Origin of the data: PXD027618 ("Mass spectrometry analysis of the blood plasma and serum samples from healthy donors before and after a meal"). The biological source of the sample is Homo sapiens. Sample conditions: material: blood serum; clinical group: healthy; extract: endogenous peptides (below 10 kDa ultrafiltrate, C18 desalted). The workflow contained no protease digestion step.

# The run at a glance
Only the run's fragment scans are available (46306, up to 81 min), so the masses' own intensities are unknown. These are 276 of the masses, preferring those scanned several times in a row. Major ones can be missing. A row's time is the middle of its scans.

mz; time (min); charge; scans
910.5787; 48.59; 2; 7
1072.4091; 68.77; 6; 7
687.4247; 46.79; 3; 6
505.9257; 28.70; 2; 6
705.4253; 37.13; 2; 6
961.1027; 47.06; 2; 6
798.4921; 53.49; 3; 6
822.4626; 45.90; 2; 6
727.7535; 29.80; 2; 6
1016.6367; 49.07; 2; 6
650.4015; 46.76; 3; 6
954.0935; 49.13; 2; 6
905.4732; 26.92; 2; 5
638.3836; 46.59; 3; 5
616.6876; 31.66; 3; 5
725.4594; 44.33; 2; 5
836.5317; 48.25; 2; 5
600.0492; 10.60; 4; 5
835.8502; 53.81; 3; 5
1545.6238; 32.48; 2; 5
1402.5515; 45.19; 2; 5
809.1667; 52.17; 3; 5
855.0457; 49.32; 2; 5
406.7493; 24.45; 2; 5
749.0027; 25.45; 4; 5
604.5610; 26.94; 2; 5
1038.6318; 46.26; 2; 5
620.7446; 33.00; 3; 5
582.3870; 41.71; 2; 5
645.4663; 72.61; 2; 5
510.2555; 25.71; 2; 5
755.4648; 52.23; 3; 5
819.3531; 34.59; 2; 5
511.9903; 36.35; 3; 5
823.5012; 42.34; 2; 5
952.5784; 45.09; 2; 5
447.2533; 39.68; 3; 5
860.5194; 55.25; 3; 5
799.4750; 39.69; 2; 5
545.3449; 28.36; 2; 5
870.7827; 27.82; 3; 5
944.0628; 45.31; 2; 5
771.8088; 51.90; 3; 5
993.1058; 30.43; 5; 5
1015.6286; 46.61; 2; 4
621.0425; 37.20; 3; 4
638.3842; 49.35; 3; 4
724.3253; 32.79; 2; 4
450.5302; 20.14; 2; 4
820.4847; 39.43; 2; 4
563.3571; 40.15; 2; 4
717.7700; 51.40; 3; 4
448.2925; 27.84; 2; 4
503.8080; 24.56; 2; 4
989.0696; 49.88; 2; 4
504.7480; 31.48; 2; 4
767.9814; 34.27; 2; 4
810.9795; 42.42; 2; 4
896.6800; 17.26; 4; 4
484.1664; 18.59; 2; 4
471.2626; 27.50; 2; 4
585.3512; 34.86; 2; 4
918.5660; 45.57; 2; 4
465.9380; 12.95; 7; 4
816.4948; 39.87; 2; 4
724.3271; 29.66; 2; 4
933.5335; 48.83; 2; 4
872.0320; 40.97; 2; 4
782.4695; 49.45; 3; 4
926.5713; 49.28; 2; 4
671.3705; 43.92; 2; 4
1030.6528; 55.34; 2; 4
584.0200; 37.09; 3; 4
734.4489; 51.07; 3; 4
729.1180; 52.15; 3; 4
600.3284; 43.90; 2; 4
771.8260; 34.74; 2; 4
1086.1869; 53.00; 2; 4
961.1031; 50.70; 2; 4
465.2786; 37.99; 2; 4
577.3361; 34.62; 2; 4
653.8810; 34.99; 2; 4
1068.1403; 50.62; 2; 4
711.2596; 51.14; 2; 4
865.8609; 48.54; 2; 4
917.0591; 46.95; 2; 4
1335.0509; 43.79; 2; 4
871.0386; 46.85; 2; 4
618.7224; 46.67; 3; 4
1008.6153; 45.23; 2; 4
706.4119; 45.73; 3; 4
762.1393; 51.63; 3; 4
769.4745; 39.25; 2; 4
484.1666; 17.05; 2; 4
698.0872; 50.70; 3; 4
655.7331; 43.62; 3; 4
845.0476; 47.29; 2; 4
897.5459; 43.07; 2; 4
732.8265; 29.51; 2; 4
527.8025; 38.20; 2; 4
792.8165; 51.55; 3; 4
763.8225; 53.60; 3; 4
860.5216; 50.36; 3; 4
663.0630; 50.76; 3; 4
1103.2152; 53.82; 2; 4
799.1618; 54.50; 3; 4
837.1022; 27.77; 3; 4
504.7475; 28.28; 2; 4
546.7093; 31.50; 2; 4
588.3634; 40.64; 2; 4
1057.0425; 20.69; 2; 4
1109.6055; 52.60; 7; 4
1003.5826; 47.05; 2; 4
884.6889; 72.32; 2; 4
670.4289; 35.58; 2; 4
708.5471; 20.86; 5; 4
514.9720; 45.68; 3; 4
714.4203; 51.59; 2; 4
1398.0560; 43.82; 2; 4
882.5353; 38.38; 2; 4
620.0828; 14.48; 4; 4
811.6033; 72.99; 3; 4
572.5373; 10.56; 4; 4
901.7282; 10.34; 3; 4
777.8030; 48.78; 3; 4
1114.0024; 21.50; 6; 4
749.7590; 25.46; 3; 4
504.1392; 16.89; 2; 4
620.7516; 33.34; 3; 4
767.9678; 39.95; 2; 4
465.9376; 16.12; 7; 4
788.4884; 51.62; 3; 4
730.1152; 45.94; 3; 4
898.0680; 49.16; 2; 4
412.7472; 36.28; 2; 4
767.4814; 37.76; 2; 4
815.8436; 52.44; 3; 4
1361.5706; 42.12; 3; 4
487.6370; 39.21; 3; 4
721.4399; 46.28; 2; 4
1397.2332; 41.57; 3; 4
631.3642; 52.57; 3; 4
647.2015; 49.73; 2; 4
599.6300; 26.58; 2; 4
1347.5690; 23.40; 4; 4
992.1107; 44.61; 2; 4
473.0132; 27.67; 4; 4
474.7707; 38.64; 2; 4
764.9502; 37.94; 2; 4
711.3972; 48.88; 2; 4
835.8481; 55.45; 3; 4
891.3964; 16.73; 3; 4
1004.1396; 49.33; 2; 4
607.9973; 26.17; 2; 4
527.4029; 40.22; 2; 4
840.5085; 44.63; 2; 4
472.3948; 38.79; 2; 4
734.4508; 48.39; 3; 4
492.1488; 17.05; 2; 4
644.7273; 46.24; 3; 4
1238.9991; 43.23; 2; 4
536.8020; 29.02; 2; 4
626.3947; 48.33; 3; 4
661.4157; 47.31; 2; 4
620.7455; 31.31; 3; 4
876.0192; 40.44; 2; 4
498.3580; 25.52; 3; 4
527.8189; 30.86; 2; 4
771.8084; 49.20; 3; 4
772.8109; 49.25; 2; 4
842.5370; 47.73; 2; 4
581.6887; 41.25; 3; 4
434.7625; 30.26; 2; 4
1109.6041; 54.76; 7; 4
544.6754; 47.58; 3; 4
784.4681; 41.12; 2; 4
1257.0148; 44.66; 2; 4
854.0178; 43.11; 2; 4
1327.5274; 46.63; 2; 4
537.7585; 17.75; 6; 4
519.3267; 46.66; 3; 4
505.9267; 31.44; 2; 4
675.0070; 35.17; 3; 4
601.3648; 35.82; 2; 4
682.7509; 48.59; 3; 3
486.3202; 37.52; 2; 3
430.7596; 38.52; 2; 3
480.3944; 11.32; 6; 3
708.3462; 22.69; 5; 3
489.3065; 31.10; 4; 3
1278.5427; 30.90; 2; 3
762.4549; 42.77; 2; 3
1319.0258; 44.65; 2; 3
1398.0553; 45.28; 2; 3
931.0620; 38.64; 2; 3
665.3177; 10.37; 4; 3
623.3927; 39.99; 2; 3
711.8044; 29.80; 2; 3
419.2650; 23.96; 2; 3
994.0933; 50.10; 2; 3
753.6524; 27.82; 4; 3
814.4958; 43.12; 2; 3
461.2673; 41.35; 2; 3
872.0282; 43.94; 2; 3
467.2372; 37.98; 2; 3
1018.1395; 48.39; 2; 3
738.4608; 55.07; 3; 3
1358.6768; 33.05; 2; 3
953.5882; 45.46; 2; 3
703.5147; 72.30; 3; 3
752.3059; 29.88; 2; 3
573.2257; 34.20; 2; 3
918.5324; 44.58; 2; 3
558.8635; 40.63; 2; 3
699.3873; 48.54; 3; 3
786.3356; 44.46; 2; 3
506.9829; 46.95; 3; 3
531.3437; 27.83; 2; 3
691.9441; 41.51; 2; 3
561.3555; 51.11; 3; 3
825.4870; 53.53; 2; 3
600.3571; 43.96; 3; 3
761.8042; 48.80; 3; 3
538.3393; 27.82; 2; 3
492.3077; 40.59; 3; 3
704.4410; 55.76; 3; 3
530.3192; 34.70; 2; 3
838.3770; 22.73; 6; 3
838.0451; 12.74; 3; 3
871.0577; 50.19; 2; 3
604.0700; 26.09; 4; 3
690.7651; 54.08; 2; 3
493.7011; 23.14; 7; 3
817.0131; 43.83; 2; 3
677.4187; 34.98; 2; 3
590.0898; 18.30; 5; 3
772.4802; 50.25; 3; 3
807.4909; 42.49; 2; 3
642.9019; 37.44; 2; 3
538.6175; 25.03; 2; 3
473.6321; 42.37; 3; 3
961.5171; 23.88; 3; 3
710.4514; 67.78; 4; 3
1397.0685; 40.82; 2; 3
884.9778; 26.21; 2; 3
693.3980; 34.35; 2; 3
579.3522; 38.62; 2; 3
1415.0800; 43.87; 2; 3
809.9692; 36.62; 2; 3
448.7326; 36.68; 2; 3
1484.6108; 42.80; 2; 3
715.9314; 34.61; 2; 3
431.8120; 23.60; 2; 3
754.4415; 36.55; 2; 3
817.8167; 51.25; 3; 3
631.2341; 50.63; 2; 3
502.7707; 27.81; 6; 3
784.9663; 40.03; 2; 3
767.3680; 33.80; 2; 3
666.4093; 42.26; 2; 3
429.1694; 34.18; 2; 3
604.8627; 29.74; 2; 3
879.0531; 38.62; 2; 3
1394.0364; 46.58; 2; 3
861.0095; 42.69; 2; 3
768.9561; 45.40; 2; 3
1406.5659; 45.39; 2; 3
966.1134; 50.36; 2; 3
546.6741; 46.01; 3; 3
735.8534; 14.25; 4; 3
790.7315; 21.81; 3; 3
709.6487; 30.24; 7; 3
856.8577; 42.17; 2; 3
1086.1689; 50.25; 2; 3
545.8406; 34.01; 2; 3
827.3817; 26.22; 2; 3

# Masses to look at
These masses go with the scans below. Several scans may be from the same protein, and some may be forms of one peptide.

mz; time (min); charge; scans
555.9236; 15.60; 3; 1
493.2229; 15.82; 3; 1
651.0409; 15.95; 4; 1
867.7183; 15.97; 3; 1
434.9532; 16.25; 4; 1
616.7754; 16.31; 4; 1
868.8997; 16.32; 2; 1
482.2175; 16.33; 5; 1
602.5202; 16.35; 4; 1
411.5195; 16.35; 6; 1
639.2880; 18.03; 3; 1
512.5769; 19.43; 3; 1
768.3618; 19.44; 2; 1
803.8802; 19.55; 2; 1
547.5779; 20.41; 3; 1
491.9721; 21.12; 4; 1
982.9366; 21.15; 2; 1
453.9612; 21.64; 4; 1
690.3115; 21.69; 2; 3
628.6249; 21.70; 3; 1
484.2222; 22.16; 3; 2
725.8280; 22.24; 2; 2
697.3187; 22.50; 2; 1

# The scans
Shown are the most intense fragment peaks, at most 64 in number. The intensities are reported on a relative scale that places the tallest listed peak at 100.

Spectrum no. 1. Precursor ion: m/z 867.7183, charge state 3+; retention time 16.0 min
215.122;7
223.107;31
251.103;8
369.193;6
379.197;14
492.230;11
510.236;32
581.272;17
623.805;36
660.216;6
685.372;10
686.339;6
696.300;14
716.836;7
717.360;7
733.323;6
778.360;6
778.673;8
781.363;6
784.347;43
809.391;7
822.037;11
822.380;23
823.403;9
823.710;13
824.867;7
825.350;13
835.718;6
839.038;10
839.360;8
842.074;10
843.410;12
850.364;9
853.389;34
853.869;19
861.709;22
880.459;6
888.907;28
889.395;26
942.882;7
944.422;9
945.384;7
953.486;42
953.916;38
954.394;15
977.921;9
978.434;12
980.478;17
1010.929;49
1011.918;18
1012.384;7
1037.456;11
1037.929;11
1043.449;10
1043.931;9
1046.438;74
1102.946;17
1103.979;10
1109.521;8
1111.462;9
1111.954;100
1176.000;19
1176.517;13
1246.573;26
Best hit: SYKMADEAGSEADHEGTHSTKRGH [99%]
Source protein: Fibrinogen alpha chain (FGA, P02671)
Labelled peaks: a2+ at 223.107 | b2+ at 251.103 | y3+ at 369.193 | b3+ at 379.197 | b4-H2O+ at 492.230 | b4+ at 510.236 | b5+ at 581.272 | y11++ at 623.805 | y6+ at 685.372 | b6+ at 696.300 | y13++ at 716.836 | y14++ at 781.363 | y22+++ at 784.347 | y15++ at 824.867 | b7+ at 825.350 | y16++ at 853.389 | precursor-H2O+++ at 861.709 | y17++ at 888.907 | y17++ 13C at 889.395 | y18-H2O++ at 944.422 | y9+ at 980.478 | y19++ at 1010.929 | y20-H2O++ at 1037.456 | y20-NH3++ at 1037.929 | b20-H2O++ at 1043.931 | y20++ at 1046.438 | y21-H2O++ at 1102.946 | y10+ at 1109.521 | y21++ at 1111.954 | y22++ at 1176.000 | y22++ 13C at 1176.517 | y11+ at 1246.573

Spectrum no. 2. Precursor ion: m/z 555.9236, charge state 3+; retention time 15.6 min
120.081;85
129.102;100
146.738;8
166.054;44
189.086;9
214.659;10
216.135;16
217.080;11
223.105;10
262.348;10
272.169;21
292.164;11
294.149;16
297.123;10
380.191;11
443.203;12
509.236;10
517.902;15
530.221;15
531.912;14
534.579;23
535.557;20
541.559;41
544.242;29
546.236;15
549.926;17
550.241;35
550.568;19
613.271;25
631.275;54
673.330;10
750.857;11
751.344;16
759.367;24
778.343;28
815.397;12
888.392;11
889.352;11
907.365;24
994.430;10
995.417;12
Best hit: NRGDSTFESKSYKM[+15.9949] [99%]
Source protein: Fibrinogen alpha chain (FGA, P02671)
Labelled peaks: imm F at 120.081 | y1+ at 166.054 | internal ST at 189.086 | internal SK at 216.135 | internal ES at 217.080 | internal YK at 292.164 | y2+ at 294.149 | y6++ at 380.191 | b4+ at 443.203 | y8-H2O++ at 509.236 | y13+++ at 517.902 | b5+ at 530.221 | y4+ at 544.242 | precursor-H2O+++ at 549.926 | precursor-NH3+++ at 550.241 | precursor-NH3+++ 13C at 550.568 | b6-H2O+ at 613.271 | b6+ at 631.275 | b13++ at 750.857 | y6+ at 759.367 | b7+ at 778.343 | y7+ at 888.392 | b8-H2O+ at 889.352 | b8+ at 907.365 | b9+ at 994.430 | b9+ 13C at 995.417

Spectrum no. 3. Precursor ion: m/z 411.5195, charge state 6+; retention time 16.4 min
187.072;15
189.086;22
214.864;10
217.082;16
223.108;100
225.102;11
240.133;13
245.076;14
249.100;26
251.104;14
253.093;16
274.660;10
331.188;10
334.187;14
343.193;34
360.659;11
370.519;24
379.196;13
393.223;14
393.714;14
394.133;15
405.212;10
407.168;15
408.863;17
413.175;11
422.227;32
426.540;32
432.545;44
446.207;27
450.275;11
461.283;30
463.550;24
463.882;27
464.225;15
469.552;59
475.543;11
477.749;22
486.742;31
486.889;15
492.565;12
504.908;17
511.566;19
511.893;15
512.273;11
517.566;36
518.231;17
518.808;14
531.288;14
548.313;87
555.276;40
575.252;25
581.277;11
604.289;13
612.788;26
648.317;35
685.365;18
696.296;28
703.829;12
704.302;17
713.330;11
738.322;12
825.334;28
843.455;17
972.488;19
Compared with scan 1, this peptide measures about 137.06 Da lighter. Recurring here: scan 1's b2+, b3+, b5+, b6+ and b7+. Shifted by that mass, divided by the ion's charge: scan 1's y6+ to 548.313 (y5+ here), y11++ to 555.276 (y10++ here), y13++ to 648.317 (y12++ here).
Best hit: SYKMADEAGSEADHEGTHSTKRG [99%]
Source protein: Fibrinogen alpha chain (FGA, P02671)
Labelled peaks: internal AD at 187.072 | internal ST at 189.086 | internal SE at 217.082 | a2+ at 223.108 | internal HS at 225.102 | internal DE at 245.076 | b2+ at 251.104 | internal DH at 253.093 | y5++ at 274.660 | y6-H2O++ at 334.187 | y6++ at 343.193 | y10+++ at 370.519 | b3+ at 379.196 | y7++ at 393.714 | y11+++ at 408.863 | b7++ at 413.175 | y8++ at 422.227 | y12+++ at 432.545 | internal KMAD at 446.207 | y4+ at 461.283 | y13+++ at 475.543 | y9-H2O++ at 477.749 | y9++ at 486.742 | y5-NH3+ at 531.288 | y5+ at 548.313 | y10++ at 555.276 | b5+ at 581.277 | y11-NH3++ at 604.289 | y11++ at 612.788 | y12++ at 648.317 | y6+ at 685.365 | b6+ at 696.296 | y13-H2O++ at 703.829 | y13-NH3++ at 704.302 | b7+ at 825.334 | y8+ at 843.455 | y9+ at 972.488

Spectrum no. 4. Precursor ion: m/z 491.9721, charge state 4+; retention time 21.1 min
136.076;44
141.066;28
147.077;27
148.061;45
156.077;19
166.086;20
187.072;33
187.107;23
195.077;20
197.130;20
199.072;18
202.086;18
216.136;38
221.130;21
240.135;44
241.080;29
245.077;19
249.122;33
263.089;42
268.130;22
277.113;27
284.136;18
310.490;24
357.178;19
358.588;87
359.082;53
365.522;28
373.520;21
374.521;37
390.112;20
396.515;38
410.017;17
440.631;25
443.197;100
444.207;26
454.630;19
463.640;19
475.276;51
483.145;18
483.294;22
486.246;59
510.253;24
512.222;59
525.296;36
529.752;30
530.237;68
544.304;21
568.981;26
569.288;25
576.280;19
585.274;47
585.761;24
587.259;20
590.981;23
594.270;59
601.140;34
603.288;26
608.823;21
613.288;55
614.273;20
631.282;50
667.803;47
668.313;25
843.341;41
Compared with scan 2, this peptide measures about 299.11 Da heavier. The peaks in common include that scan's b4+ and b6+. Shifted by that mass, divided by the ion's charge: that scan's y4+ to 843.341 (y7+ here), y6++ to 529.752 (y9++ here).
Best hit: NRGDSTFESKSYKMADE [99%]
Source protein: Fibrinogen alpha chain (FGA, P02671)
Labelled peaks: b2++ at 136.076 | y1+ at 148.061 | b3-NH3++ at 156.077 | internal AD at 187.072 | internal SK at 216.136 | internal TF-CO at 221.130 | y2-H2O+ at 245.077 | internal TF at 249.122 | y2+ at 263.089 | y10+++ at 396.515 | b4+ at 443.197 | b4+ 13C at 444.207 | b5-H2O+ at 512.222 | y9++ at 529.752 | b5+ at 530.237 | y10-H2O++ at 585.274 | y10-NH3++ at 585.761 | y10++ at 594.270 | a6+ at 603.288 | b6-H2O+ at 613.288 | b6-NH3+ at 614.273 | b6+ at 631.282 | y11++ at 667.803 | y11++ 13C at 668.313 | y7+ at 843.341

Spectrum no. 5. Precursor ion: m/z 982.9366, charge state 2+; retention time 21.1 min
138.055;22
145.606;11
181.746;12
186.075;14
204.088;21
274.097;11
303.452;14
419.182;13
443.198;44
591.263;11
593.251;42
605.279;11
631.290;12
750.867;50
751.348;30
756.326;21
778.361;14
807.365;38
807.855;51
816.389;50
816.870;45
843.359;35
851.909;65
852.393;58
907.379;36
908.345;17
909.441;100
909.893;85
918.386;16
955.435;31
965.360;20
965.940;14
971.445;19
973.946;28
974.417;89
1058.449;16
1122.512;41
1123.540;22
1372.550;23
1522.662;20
The same neutral mass as scan 4, at another charge and at about the same time. The peaks in common include scan 4's b4+, b6+ and y7+.
Best hit: NRGDSTFESKSYKMADE [99%]
Source protein: Fibrinogen alpha chain (FGA, P02671)
Labelled peaks: b4+ at 443.198 | y5+ at 593.251 | b11++ at 605.279 | b6+ at 631.290 | b13++ at 750.867 | y6+ at 756.326 | b7+ at 778.361 | b14-H2O++ at 807.365 | b14-NH3++ at 807.855 | b14++ at 816.389 | y7+ at 843.359 | b15++ at 851.909 | b8+ at 907.379 | b16++ at 909.441 | y8+ at 971.445 | precursor-H2O++ at 973.946 | precursor-NH3++ at 974.417 | y9+ at 1058.449 | b10+ at 1122.512 | y13+ at 1522.662

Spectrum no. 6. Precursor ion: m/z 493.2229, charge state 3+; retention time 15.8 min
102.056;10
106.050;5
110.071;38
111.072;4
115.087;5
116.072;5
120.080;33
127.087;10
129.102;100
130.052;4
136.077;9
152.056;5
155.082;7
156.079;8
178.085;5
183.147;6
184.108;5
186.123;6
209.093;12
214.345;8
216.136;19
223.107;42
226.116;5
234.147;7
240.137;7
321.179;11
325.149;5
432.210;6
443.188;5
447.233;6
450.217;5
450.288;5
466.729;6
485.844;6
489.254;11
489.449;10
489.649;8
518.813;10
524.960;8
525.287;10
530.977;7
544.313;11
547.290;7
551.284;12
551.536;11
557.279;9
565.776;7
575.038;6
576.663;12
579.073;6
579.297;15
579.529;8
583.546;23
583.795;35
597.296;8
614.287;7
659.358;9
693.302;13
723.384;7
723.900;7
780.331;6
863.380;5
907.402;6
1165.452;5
Best hit: SYNRGDSTFESKS [99%]
Source protein: Fibrinogen alpha chain (FGA, P02671)
Labelled peaks: imm E at 102.056 | y1+ at 106.050 | imm F at 120.080 | imm Y at 136.077 | y2-H2O+ at 216.136 | a2+ at 223.107 | y2+ at 234.147 | y3+ at 321.179 | y4-H2O+ at 432.210 | y4+ at 450.217 | y5+ at 597.296 | y11++ at 614.287 | b6+ at 693.302 | b7+ at 780.331 | b8-H2O+ at 863.380

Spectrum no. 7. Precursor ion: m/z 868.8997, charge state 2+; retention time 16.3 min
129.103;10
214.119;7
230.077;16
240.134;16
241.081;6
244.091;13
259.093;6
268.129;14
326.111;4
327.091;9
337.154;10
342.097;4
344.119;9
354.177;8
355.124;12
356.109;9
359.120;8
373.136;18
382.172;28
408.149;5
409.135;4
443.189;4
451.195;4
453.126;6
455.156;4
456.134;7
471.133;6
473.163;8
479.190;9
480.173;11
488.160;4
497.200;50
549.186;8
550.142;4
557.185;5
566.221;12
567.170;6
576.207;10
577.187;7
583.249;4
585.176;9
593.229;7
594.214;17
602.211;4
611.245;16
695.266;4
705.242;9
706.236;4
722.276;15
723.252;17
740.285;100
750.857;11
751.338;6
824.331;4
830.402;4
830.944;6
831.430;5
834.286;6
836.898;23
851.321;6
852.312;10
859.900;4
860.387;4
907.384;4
Against scan 2, the neutral mass is about 71.04 Da heavier. The peaks in common include scan 2's b8+ and b13++. Shifted by that mass: that scan's y6+ to 830.402 (y7+ here).
Best hit: NRGDSTFESKSYKM[+15.9949]A [60%]
Source protein: Fibrinogen alpha chain (FGA, P02671), if the peptide is right
Labelled peaks: b4+ at 443.189 | b13++ at 750.857 | y7+ at 830.402 | precursor-CH4SO++ at 836.898 | precursor-H2O++ at 859.900 | precursor-NH3++ at 860.387 | b8+ at 907.384

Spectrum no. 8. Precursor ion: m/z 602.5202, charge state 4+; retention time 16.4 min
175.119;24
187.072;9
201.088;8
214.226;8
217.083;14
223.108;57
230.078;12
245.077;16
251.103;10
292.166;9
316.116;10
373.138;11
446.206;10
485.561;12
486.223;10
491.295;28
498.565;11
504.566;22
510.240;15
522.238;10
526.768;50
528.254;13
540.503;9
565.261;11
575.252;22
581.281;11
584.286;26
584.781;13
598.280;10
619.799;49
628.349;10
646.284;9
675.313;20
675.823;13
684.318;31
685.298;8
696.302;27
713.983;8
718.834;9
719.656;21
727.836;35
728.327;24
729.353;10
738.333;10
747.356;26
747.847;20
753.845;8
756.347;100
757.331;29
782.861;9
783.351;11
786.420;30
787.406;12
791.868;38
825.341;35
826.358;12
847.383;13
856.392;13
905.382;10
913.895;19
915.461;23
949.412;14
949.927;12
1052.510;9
Relative to scan 3, the neutral mass is about 57.02 Da lighter. Shared peaks include that scan's b2+, b5+, b6+ and b7+. Moved by the same mass, divided by the ion's charge: scan 3's y5+ to 491.295 (y4+ here), y6+ to 628.349 (y5+ here), y8+ to 786.420 (y7+ here), y9+ to 915.461 (y8+ here), y10++ to 526.768 (y9++ here).
Best hit: SYKMADEAGSEADHEGTHSTKR [99%]
Source protein: Fibrinogen alpha chain (FGA, P02671)
Labelled peaks: y1+ at 175.119 | internal AD at 187.072 | internal EA at 201.088 | internal SE at 217.083 | a2+ at 223.108 | internal DE at 245.077 | b2+ at 251.103 | internal YK at 292.166 | internal ADE at 316.116 | internal DEAG at 373.138 | internal KMAD at 446.206 | y13+++ at 485.561 | y4+ at 491.295 | y14+++ at 504.566 | b4+ at 510.240 | y9++ at 526.768 | y15+++ at 528.254 | b5+ at 581.281 | y10++ at 584.286 | y10++ 13C at 584.781 | y11++ at 619.799 | y5+ at 628.349 | y12-H2O++ at 675.313 | y12-H2O++ 13C at 675.823 | y12++ at 684.318 | b6+ at 696.302 | y13-H2O++ at 718.834 | y20+++ at 719.656 | y13++ at 727.836 | y13++ 13C at 728.327 | y14-NH3++ at 747.847 | y14++ at 756.347 | y15-H2O++ at 782.861 | y15-NH3++ at 783.351 | y7+ at 786.420 | y15++ at 791.868 | b7+ at 825.341 | b7+ 13C at 826.358 | y16-H2O++ at 847.383 | y16++ at 856.392 | y17-NH3++ at 905.382 | y17++ at 913.895 | y8+ at 915.461 | y18++ at 949.412 | y18++ 13C at 949.927 | y9+ at 1052.510

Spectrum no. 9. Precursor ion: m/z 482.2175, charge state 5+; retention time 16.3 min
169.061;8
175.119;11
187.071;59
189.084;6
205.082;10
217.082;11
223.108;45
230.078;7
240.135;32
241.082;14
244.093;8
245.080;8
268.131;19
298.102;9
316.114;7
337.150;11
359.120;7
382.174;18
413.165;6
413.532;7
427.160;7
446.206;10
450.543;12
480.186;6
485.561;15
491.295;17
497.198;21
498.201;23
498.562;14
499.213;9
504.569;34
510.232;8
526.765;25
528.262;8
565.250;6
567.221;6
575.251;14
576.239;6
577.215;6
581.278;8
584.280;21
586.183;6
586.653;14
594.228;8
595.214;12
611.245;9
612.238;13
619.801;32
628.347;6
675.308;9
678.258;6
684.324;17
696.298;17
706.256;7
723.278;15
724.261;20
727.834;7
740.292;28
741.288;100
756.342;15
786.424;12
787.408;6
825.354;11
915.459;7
The same neutral mass as scan 8, at another charge and at about the same time. Recurring here: scan 8's y10++, y11++, y12++, y13++, y13+++, y14++, y14+++ and y15+++.
Best hit: SYKMADEAGSEADHEGTHSTKR [99%]
Source protein: Fibrinogen alpha chain (FGA, P02671)
Labelled peaks: y1+ at 175.119 | internal AD at 187.071 | internal ST at 189.084 | internal SE at 217.082 | a2+ at 223.108 | internal DE at 245.080 | internal ADE-H2O at 298.102 | internal ADE at 316.114 | b7++ at 413.165 | y11+++ at 413.532 | internal KMAD at 446.206 | y13+++ at 485.561 | y4+ at 491.295 | b14+++ at 498.201 | y14+++ at 504.569 | b4+ at 510.232 | y9++ at 526.765 | y15+++ at 528.262 | b11-H2O++ at 576.239 | b5+ at 581.278 | y10++ at 584.280 | b12-NH3++ at 612.238 | y11++ at 619.801 | y5+ at 628.347 | y12-H2O++ at 675.308 | b13++ at 678.258 | y12++ at 684.324 | b6+ at 696.298 | y13++ at 727.834 | y14++ at 756.342 | y7+ at 786.424 | b7+ at 825.354 | y8+ at 915.459

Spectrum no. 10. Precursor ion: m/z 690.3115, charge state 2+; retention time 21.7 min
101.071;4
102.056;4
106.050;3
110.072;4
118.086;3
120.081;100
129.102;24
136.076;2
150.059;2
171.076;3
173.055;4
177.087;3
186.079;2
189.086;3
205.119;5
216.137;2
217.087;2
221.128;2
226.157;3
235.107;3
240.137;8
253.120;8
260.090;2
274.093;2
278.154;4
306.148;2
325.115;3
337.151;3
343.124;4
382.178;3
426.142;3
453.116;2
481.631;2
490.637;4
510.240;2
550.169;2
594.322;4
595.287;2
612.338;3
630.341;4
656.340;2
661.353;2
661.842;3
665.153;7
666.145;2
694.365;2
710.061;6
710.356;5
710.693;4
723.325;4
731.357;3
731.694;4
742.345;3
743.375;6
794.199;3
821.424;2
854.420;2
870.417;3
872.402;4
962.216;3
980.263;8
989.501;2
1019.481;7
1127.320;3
Best hit: GDSTFESKSYKM [99%]
Source protein: Fibrinogen alpha chain (FGA, P02671)
Labelled peaks: imm E at 102.056 | imm F at 120.081 | imm Y at 136.076 | y1+ at 150.059 | internal ST-H2O at 171.076 | b2+ at 173.055 | internal ST at 189.086 | internal SK at 216.137 | b3+ at 260.090 | y2+ at 278.154 | b4-H2O+ at 343.124 | y8++ at 510.240 | y10-H2O++ at 595.287 | y5+ at 656.340 | y6+ at 743.375 | y7-H2O+ at 854.420 | y7+ at 872.402 | y8+ at 1019.481

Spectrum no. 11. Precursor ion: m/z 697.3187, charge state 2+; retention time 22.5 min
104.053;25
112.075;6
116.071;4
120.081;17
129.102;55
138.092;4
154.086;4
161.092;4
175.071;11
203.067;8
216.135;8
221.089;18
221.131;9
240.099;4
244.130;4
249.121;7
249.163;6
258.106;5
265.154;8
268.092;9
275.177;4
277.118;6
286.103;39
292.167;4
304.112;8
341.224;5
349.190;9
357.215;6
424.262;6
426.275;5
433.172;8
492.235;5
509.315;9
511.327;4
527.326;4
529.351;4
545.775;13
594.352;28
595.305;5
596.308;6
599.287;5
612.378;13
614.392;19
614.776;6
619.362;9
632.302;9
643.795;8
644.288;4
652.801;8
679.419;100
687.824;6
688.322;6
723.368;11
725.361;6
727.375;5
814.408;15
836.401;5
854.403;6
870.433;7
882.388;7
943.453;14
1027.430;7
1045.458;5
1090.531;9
Best hit: DSTFESKSYKMA [99%]
Source protein: Fibrinogen alpha chain (FGA, P02671)
Labelled peaks: imm M at 104.053 | imm F at 120.081 | a2+ at 175.071 | b2+ at 203.067 | y2+ at 221.089 | b3-H2O+ at 286.103 | b3+ at 304.112 | y3+ at 349.190 | b4-H2O+ at 433.172 | y9++ at 545.775 | y10++ at 596.308 | y5+ at 599.287 | b11-H2O++ at 643.795 | b11-NH3++ at 644.288 | b11++ at 652.801 | precursor-H2O++ at 688.322 | y6+ at 727.375 | y7+ at 814.408 | a8+ at 854.403 | b8+ at 882.388 | y8+ at 943.453 | b9-H2O+ at 1027.430 | b9+ at 1045.458 | y9+ at 1090.531

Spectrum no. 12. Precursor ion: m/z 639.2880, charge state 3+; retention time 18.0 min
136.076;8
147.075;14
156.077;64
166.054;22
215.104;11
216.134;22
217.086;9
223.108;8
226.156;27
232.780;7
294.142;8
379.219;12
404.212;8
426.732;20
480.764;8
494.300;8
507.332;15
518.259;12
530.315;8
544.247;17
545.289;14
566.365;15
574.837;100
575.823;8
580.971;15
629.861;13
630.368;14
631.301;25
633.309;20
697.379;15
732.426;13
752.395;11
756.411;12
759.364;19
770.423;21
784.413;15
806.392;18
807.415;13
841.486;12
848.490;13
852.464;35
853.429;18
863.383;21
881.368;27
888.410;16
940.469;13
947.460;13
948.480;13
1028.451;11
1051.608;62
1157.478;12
Compared with scan 2, this peptide measures about 250.09 Da heavier. Recurring here: that scan's y1+, y2+, y4+, y6+ and y7+. Shifted by that mass: scan 2's b6+ to 881.368 (b8+ here), b7+ to 1028.451 (b9+ here), b8+ to 1157.478 (b10+ here).
Best hit: SYNRGDSTFESKSYKM[+15.9949] [90%]
Source protein: Fibrinogen alpha chain (FGA, P02671)
Labelled peaks: imm Y at 136.076 | y1+ at 166.054 | a2+ at 223.108 | y2+ at 294.142 | y8++ at 518.259 | y4+ at 544.247 | precursor-H2O+++ at 633.309 | y6+ at 759.364 | b8-H2O+ at 863.383 | b8+ at 881.368 | y7+ at 888.410 | b9+ at 1028.451 | b10+ at 1157.478

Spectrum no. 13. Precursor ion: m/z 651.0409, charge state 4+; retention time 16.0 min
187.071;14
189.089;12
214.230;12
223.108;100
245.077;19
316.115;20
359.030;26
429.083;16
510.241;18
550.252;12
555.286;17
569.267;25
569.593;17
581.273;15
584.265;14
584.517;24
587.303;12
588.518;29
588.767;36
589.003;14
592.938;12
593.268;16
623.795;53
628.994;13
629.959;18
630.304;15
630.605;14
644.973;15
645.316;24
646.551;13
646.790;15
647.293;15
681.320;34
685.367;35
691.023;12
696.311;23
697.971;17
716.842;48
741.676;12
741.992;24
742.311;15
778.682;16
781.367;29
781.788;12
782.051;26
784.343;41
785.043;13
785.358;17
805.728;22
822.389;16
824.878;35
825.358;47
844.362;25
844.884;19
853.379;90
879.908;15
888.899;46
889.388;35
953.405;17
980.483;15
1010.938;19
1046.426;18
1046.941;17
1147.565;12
The same neutral mass as scan 1, in a different charge state and at about the same time. Recurring here: scan 1's y13++, y14++, y15++, y16++, y17++, y19++, y20++ and y22+++.
Best hit: SYKMADEAGSEADHEGTHSTKRGH [99%]
Source protein: Fibrinogen alpha chain (FGA, P02671)
Labelled peaks: internal AD at 187.071 | internal ST at 189.089 | a2+ at 223.108 | internal DE at 245.077 | internal ADE at 316.115 | b4+ at 510.241 | y15+++ at 550.252 | y10++ at 555.286 | y16+++ at 569.267 | y16+++ 13C at 569.593 | b5+ at 581.273 | y22++++ at 588.518 | y22++++ 13C at 588.767 | y17+++ at 592.938 | y17+++ 13C at 593.268 | y11++ at 623.795 | precursor-H2O++++ at 646.551 | precursor-NH3++++ at 646.790 | y12++ at 681.320 | y6+ at 685.367 | b6+ at 696.311 | y20+++ at 697.971 | y13++ at 716.842 | y21+++ at 741.676 | y14++ at 781.367 | y22+++ at 784.343 | y15++ at 824.878 | b7+ at 825.358 | y16-H2O++ at 844.362 | y16-NH3++ at 844.884 | y16++ at 853.379 | y17-H2O++ at 879.908 | y17++ at 888.899 | y17++ 13C at 889.388 | b9+ at 953.405 | y9+ at 980.483 | y19++ at 1010.938 | y20++ at 1046.426 | y20++ 13C at 1046.941

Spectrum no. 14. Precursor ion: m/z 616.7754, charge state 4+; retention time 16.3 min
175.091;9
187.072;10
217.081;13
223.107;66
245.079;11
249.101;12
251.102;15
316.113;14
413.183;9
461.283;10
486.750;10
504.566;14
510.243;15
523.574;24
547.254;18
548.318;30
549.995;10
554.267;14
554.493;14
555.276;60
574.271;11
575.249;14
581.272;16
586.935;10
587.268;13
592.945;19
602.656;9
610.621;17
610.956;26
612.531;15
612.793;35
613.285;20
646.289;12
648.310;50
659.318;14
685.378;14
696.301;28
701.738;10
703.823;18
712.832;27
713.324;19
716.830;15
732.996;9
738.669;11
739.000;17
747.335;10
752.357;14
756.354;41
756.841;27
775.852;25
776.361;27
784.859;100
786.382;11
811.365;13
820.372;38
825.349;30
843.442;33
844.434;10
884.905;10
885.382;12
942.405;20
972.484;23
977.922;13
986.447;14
The same neutral mass as scan 3, at another charge and at about the same time. Shared peaks include scan 3's y5+, y6+, y8+, y9+, y9++, y10++, y11++ and y12++.
Best hit: SYKMADEAGSEADHEGTHSTKRG [99%]
Source protein: Fibrinogen alpha chain (FGA, P02671)
Labelled peaks: internal AD at 187.072 | internal SE at 217.081 | a2+ at 223.107 | internal DE at 245.079 | b2+ at 251.102 | internal ADE at 316.113 | b7++ at 413.183 | y4+ at 461.283 | y9++ at 486.750 | y14+++ at 504.566 | b4+ at 510.243 | y15+++ at 523.574 | y16+++ at 547.254 | y5+ at 548.318 | y10++ at 555.276 | b5+ at 581.272 | precursor-NH3++++ at 612.531 | y11++ at 612.793 | y11++ 13C at 613.285 | y12++ at 648.310 | y6+ at 685.378 | b6+ at 696.301 | y13-H2O++ at 703.823 | y13++ at 712.832 | y13++ 13C at 713.324 | y21+++ at 738.669 | y21+++ 13C at 739.000 | y14-H2O++ at 747.335 | y14++ at 756.354 | y15-H2O++ at 775.852 | y15-NH3++ at 776.361 | y15++ at 784.859 | y16-H2O++ at 811.365 | y16++ at 820.372 | b7+ at 825.349 | y8+ at 843.442 | y8+ 13C at 844.434 | y17++ at 884.905 | y18++ at 942.405 | y9+ at 972.484 | y19++ at 977.922

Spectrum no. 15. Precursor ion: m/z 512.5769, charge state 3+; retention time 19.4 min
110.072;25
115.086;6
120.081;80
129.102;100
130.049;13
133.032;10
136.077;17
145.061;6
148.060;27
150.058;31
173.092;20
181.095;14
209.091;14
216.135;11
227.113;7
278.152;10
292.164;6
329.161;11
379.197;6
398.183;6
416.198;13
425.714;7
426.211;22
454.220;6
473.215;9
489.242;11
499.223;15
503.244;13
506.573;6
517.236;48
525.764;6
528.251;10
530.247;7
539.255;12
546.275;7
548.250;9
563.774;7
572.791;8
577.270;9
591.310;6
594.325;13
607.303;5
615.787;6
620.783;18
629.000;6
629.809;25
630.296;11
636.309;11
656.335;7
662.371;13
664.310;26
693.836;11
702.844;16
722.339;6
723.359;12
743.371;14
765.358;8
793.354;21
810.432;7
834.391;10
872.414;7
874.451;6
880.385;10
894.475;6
Relative to scan 10, the neutral mass is about 156.10 Da heavier. Shared peaks include scan 10's y1+, y2+, y5+, y6+ and y7+. Shifted by that mass: that scan's b2+ to 329.161 (b3+ here), b3+ to 416.198 (b4+ here).
Best hit: RGDSTFESKSYKM [99%]
Source protein: Fibrinogen alpha chain (FGA, P02671)
Labelled peaks: imm F at 120.081 | imm Y at 136.077 | y1+ at 150.058 | internal SK at 216.135 | y2+ at 278.152 | internal YK at 292.164 | b3+ at 329.161 | internal KSY at 379.197 | b4-H2O+ at 398.183 | b4+ at 416.198 | a5+ at 489.242 | b5-H2O+ at 499.223 | precursor-H2O+++ at 506.573 | b5+ at 517.236 | y4+ at 528.251 | b10-H2O++ at 539.255 | b10++ at 548.250 | b11-H2O++ at 620.783 | b11++ at 629.809 | a6+ at 636.309 | y5+ at 656.335 | b6+ at 664.310 | b12++ at 693.836 | y6+ at 743.371 | a7+ at 765.358 | b7+ at 793.354 | y7+ at 872.414 | b8+ at 880.385

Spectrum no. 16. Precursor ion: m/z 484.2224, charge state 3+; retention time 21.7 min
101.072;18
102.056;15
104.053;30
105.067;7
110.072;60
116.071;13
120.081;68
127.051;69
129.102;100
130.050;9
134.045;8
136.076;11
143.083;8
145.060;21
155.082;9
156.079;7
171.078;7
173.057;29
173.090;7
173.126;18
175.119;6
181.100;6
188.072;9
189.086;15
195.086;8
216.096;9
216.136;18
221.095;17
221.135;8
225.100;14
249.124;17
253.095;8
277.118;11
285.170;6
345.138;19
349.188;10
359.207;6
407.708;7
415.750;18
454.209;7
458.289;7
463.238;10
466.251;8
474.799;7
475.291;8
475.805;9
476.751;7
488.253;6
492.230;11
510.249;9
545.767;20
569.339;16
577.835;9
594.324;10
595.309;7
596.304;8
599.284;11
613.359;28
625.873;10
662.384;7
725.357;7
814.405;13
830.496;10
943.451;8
Against scan 11, the neutral mass is about 57.02 Da heavier. Shared peaks include scan 11's y2+, y3+, y5+, y7+, y8+ and y9++.
Best hit: GDSTFESKSYKMA [99%]
Source protein: Fibrinogen alpha chain (FGA, P02671)
Labelled peaks: imm E at 102.056 | imm M at 104.053 | imm F at 120.081 | imm Y at 136.076 | a2+ at 145.060 | b2+ at 173.057 | y2+ at 221.095 | y3+ at 349.188 | y7++ at 407.708 | y9++ at 545.767 | y5+ at 599.284 | y7+ at 814.405 | y8+ at 943.451

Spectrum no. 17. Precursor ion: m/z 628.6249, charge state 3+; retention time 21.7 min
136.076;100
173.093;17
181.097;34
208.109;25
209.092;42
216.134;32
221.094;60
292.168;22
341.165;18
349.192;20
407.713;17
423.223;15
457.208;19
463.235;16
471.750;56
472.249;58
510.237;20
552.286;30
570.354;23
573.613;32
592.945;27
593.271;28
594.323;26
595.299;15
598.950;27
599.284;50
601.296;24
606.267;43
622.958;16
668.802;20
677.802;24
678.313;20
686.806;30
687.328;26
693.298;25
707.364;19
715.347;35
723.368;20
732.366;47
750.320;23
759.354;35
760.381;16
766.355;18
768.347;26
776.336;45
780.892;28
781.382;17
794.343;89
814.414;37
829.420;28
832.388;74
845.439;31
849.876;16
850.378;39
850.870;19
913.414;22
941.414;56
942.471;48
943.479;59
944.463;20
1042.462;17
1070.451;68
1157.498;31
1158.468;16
Relative to scan 16, this peptide measures about 433.21 Da heavier. Recurring here: that scan's y2+, y3+, y5+, y7+ and y7++. Shifted by that mass: that scan's b2+ to 606.267 (b5+ here).
Best hit: YNRGDSTFESKSYKMA [99%]
Source protein: Fibrinogen alpha chain (FGA, P02671)
Labelled peaks: imm Y at 136.076 | internal SK at 216.134 | y2+ at 221.094 | internal YK at 292.168 | y3+ at 349.192 | y7++ at 407.713 | y8-H2O++ at 463.235 | internal SYKM at 510.237 | y5+ at 599.284 | b5+ at 606.267 | precursor-NH3+++ at 622.958 | b12-H2O++ at 677.802 | b12-NH3++ at 678.313 | b12++ at 686.806 | b6+ at 693.298 | b13-H2O++ at 759.354 | a7+ at 766.355 | b13++ at 768.347 | b7-H2O+ at 776.336 | b7+ at 794.343 | y7+ at 814.414 | b14++ at 832.388 | a8+ at 913.414 | b8+ at 941.414 | y8+ at 943.479 | a9+ at 1042.462 | b9+ at 1070.451 | b10+ at 1157.498

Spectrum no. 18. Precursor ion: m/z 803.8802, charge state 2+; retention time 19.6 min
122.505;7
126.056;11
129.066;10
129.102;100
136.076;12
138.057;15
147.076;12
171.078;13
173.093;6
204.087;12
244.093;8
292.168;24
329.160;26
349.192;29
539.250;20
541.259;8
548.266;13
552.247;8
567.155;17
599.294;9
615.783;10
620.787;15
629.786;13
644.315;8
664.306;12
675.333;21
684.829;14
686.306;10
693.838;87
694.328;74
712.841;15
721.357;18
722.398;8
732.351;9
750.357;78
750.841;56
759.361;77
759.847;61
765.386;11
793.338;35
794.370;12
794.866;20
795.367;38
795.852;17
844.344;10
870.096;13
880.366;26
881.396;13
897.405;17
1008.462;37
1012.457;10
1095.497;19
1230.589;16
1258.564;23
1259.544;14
Relative to scan 15, the neutral mass is about 71.04 Da heavier. Recurring here: that scan's b3+, b6+, b7+, b8+ and b12++. Shifted by that mass: that scan's y2+ to 349.192 (y3+ here), y4+ to 599.294 (y5+ here).
Best hit: RGDSTFESKSYKMA [99%]
Source protein: Fibrinogen alpha chain (FGA, P02671)
Labelled peaks: imm Y at 136.076 | internal YK at 292.168 | b3+ at 329.160 | y3+ at 349.192 | b10-H2O++ at 539.250 | b10++ at 548.266 | y5+ at 599.294 | b11-H2O++ at 620.787 | b11++ at 629.786 | b6+ at 664.306 | b12-H2O++ at 684.829 | b12++ at 693.838 | b13-H2O++ at 750.357 | b13-NH3++ at 750.841 | b13++ at 759.361 | b7+ at 793.338 | precursor-H2O++ at 794.866 | precursor-NH3++ at 795.367 | b8+ at 880.366 | b9+ at 1008.462 | b10+ at 1095.497 | a11+ at 1230.589 | b11+ at 1258.564

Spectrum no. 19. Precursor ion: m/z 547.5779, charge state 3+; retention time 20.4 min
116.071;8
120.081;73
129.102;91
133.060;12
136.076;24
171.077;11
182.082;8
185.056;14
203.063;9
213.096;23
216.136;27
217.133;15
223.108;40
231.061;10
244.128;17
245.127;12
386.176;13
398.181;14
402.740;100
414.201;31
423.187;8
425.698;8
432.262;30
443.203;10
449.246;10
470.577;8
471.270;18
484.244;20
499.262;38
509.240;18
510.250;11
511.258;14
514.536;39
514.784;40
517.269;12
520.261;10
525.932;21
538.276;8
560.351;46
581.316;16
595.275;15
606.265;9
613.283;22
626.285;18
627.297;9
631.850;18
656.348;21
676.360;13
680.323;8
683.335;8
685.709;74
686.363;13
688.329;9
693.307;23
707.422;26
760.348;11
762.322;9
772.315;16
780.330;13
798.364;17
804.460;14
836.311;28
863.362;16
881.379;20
Relative to scan 6, this peptide measures about 163.07 Da heavier. Recurring here: that scan's b6+ and b7+. Shifted by that mass: that scan's y3+ to 484.244 (y4+ here), y4+ to 613.283 (y5+ here), y5+ to 760.348 (y6+ here).
Best hit: SYNRGDSTFESKSY [90%]
Source protein: Fibrinogen alpha chain (FGA, P02671)
Labelled peaks: imm F at 120.081 | imm Y at 136.076 | y1+ at 182.082 | a2+ at 223.108 | internal NRGD at 443.203 | y4+ at 484.244 | y5-H2O+ at 595.275 | y5+ at 613.283 | b6+ at 693.307 | y6+ at 760.348 | b7-H2O+ at 762.322 | b7+ at 780.330 | b8-H2O+ at 863.362 | b8+ at 881.379
Likely interfering peptide: DRNLPSDSQDLGQHG/3 at m/z 546.92, with y2+ at 213.096 | b3+ at 386.176 | y4+ at 398.181 | b4+ at 499.262 | y5+ at 511.258 | y6+ at 626.285

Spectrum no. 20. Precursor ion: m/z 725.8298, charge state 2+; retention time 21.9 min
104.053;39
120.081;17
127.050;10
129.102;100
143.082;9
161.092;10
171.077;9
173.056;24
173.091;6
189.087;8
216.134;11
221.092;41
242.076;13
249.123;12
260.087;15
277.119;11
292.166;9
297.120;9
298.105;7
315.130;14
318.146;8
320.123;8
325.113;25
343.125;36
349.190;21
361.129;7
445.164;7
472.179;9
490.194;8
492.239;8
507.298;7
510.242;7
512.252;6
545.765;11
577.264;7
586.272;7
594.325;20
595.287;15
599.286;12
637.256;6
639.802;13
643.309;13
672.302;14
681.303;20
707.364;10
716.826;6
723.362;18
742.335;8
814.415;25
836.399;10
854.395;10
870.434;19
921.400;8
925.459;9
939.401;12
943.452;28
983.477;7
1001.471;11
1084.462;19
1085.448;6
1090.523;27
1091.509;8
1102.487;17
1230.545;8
The same neutral mass as scan 16, in a different charge state and at about the same time. Recurring here: that scan's b2+, y2+, y3+, y5+, y7+, y8+ and y9++.
Best hit: GDSTFESKSYKMA [99%]
Source protein: Fibrinogen alpha chain (FGA, P02671)
Labelled peaks: imm M at 104.053 | imm F at 120.081 | internal ST-CO at 161.092 | internal ST-H2O at 171.077 | b2+ at 173.056 | internal ST at 189.087 | internal SK at 216.134 | y2+ at 221.092 | b3-H2O+ at 242.076 | internal TF at 249.123 | b3+ at 260.087 | internal FE at 277.119 | internal YK at 292.166 | b4-H2O+ at 343.125 | y3+ at 349.190 | b4+ at 361.129 | b5-H2O+ at 490.194 | internal FESK at 492.239 | internal KSYK at 507.298 | internal SYKM at 510.242 | y4+ at 512.252 | y9++ at 545.765 | y5+ at 599.286 | y11++ at 639.802 | b12-H2O++ at 672.302 | b12++ at 681.303 | precursor-H2O++ at 716.826 | y7+ at 814.415 | b9-H2O+ at 921.400 | b9+ at 939.401 | y8+ at 943.452 | b10-H2O+ at 1084.462 | b10-NH3+ at 1085.448 | y9+ at 1090.523 | y9+ 13C at 1091.509 | b11+ at 1230.545

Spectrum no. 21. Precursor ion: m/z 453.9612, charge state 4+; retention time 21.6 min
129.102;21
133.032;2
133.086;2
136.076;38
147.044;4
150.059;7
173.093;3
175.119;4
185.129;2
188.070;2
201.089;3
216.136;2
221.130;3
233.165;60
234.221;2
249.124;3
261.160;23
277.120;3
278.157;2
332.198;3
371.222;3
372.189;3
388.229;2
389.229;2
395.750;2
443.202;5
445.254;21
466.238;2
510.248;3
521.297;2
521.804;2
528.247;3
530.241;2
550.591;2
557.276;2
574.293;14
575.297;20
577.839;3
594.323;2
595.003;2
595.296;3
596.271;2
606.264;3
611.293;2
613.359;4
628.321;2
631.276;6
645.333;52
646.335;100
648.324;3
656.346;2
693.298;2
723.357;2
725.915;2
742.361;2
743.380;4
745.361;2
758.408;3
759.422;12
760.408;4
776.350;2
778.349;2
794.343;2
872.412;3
Relative to scan 17, this peptide measures about 71.04 Da lighter. The peaks in common include that scan's b5+, b6+ and b7+. Shifted by that mass, divided by the ion's charge: that scan's y2+ to 150.059 (y1+ here), y3+ to 278.157 (y2+ here), y5+ to 528.247 (y4+ here), y7+ to 743.380 (y6+ here), y7++ to 372.189 (y6++ here).
Best hit: YNRGDSTFESKSYKM [99%]
Source protein: Fibrinogen alpha chain (FGA, P02671)
Labelled peaks: imm Y at 136.076 | y1+ at 150.059 | y2+ at 278.157 | y6++ at 372.189 | y8++ at 510.248 | y4+ at 528.247 | y14+++ at 550.591 | b5+ at 606.264 | y5+ at 656.346 | b6+ at 693.298 | y6+ at 743.380 | b7+ at 794.343 | y7+ at 872.412

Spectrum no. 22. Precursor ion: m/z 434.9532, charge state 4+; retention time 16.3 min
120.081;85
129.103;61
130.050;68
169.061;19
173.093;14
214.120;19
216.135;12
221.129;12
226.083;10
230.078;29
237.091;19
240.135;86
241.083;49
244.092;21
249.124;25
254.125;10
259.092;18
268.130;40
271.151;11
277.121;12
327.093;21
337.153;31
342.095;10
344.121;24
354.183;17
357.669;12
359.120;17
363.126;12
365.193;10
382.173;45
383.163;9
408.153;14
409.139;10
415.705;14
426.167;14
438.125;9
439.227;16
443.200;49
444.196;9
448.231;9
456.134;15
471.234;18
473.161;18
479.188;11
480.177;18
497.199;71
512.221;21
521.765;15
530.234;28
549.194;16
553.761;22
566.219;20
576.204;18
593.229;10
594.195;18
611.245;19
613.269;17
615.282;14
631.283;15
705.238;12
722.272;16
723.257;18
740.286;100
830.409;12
Relative to scan 2, the neutral mass is about 71.03 Da heavier. The peaks in common include scan 2's b4+, b5+ and b6+. Shifted by that mass, divided by the ion's charge: scan 2's y1+ to 237.091 (y2+ here), y2+ to 365.193 (y3+ here), y4+ to 615.282 (y5+ here), y6+ to 830.409 (y7+ here), y6++ to 415.705 (y7++ here).
Best hit: NRGDSTFESKSYKM[+15.9949]A [99%]
Source protein: Fibrinogen alpha chain (FGA, P02671)
Labelled peaks: imm F at 120.081 | y2-CH4SO+ at 173.093 | y2+ at 237.091 | b2-NH3+ at 254.125 | b2+ at 271.151 | y3+ at 365.193 | y7++ at 415.705 | b4-NH3+ at 426.167 | b4+ at 443.200 | b4+ 13C at 444.196 | y8-H2O++ at 471.234 | b5-H2O+ at 512.221 | y9-CH4SO++ at 521.765 | b5+ at 530.234 | y9++ at 553.761 | b6-H2O+ at 613.269 | y5+ at 615.282 | b6+ at 631.283 | y7+ at 830.409

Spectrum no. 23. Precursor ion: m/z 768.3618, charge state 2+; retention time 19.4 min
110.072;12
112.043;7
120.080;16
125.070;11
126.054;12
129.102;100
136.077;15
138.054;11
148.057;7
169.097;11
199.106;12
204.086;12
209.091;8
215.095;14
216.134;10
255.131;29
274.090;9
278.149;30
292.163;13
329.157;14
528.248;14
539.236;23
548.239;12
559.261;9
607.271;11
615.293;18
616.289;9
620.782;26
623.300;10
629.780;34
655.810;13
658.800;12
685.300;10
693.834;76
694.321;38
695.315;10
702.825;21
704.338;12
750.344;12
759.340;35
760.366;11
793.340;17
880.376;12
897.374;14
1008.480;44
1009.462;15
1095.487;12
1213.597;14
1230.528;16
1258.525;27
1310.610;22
Same neutral mass as scan 15, in a different charge state and at about the same time. Shared peaks include scan 15's b3+, b7+, b8+, b10++, b12++, y2+ and y4+.
Best hit: RGDSTFESKSYKM [99%]
Source protein: Fibrinogen alpha chain (FGA, P02671)
Labelled peaks: imm F at 120.080 | imm Y at 136.077 | internal SK at 216.134 | y2+ at 278.149 | internal YK at 292.163 | b3+ at 329.157 | y4+ at 528.248 | b10-H2O++ at 539.236 | b10++ at 548.239 | b11-H2O++ at 620.782 | b11++ at 629.780 | b12-NH3++ at 685.300 | b12++ at 693.834 | precursor-H2O++ at 759.340 | b7+ at 793.340 | b8+ at 880.376 | b9+ at 1008.480 | b10+ at 1095.487 | b11+ at 1258.525

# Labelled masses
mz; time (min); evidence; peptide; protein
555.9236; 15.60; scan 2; NRGDSTFESKSYKM[+15.9949]; FGA
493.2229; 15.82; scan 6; SYNRGDSTFESKS; FGA
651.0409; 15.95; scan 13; SYKMADEAGSEADHEGTHSTKRGH; FGA
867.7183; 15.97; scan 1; SYKMADEAGSEADHEGTHSTKRGH; FGA
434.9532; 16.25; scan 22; NRGDSTFESKSYKM[+15.9949]A; FGA
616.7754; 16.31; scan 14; SYKMADEAGSEADHEGTHSTKRG; FGA
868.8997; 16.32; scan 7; NRGDSTFESKSYKM[+15.9949]A (uncertain); FGA, if the peptide is right
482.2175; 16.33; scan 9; SYKMADEAGSEADHEGTHSTKR; FGA
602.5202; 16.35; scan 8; SYKMADEAGSEADHEGTHSTKR; FGA
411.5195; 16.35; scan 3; SYKMADEAGSEADHEGTHSTKRG; FGA
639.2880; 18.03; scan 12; SYNRGDSTFESKSYKM[+15.9949]; FGA
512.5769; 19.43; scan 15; RGDSTFESKSYKM; FGA
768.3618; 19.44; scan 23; RGDSTFESKSYKM; FGA
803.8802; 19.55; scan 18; RGDSTFESKSYKMA; FGA
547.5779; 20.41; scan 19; SYNRGDSTFESKSY; FGA
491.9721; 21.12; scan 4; NRGDSTFESKSYKMADE; FGA
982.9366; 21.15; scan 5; NRGDSTFESKSYKMADE; FGA
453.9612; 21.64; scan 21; YNRGDSTFESKSYKM; FGA
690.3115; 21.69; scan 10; GDSTFESKSYKM; FGA
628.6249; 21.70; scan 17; YNRGDSTFESKSYKMA; FGA
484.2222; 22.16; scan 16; GDSTFESKSYKMA; FGA
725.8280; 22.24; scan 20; GDSTFESKSYKMA; FGA
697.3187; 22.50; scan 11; DSTFESKSYKMA; FGA

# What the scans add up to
- Scans 1, 2, 3, 4, 5, 6, 8, 9, 10, 11, 12, 13, 14, 15, 16, 17, 18, 19, 20, 21, 22 and 23: 16 peptides of Fibrinogen alpha chain (FGA, P02671). These scans cover residues 588-623 of its 866 residues. Scan 7 may belong here too.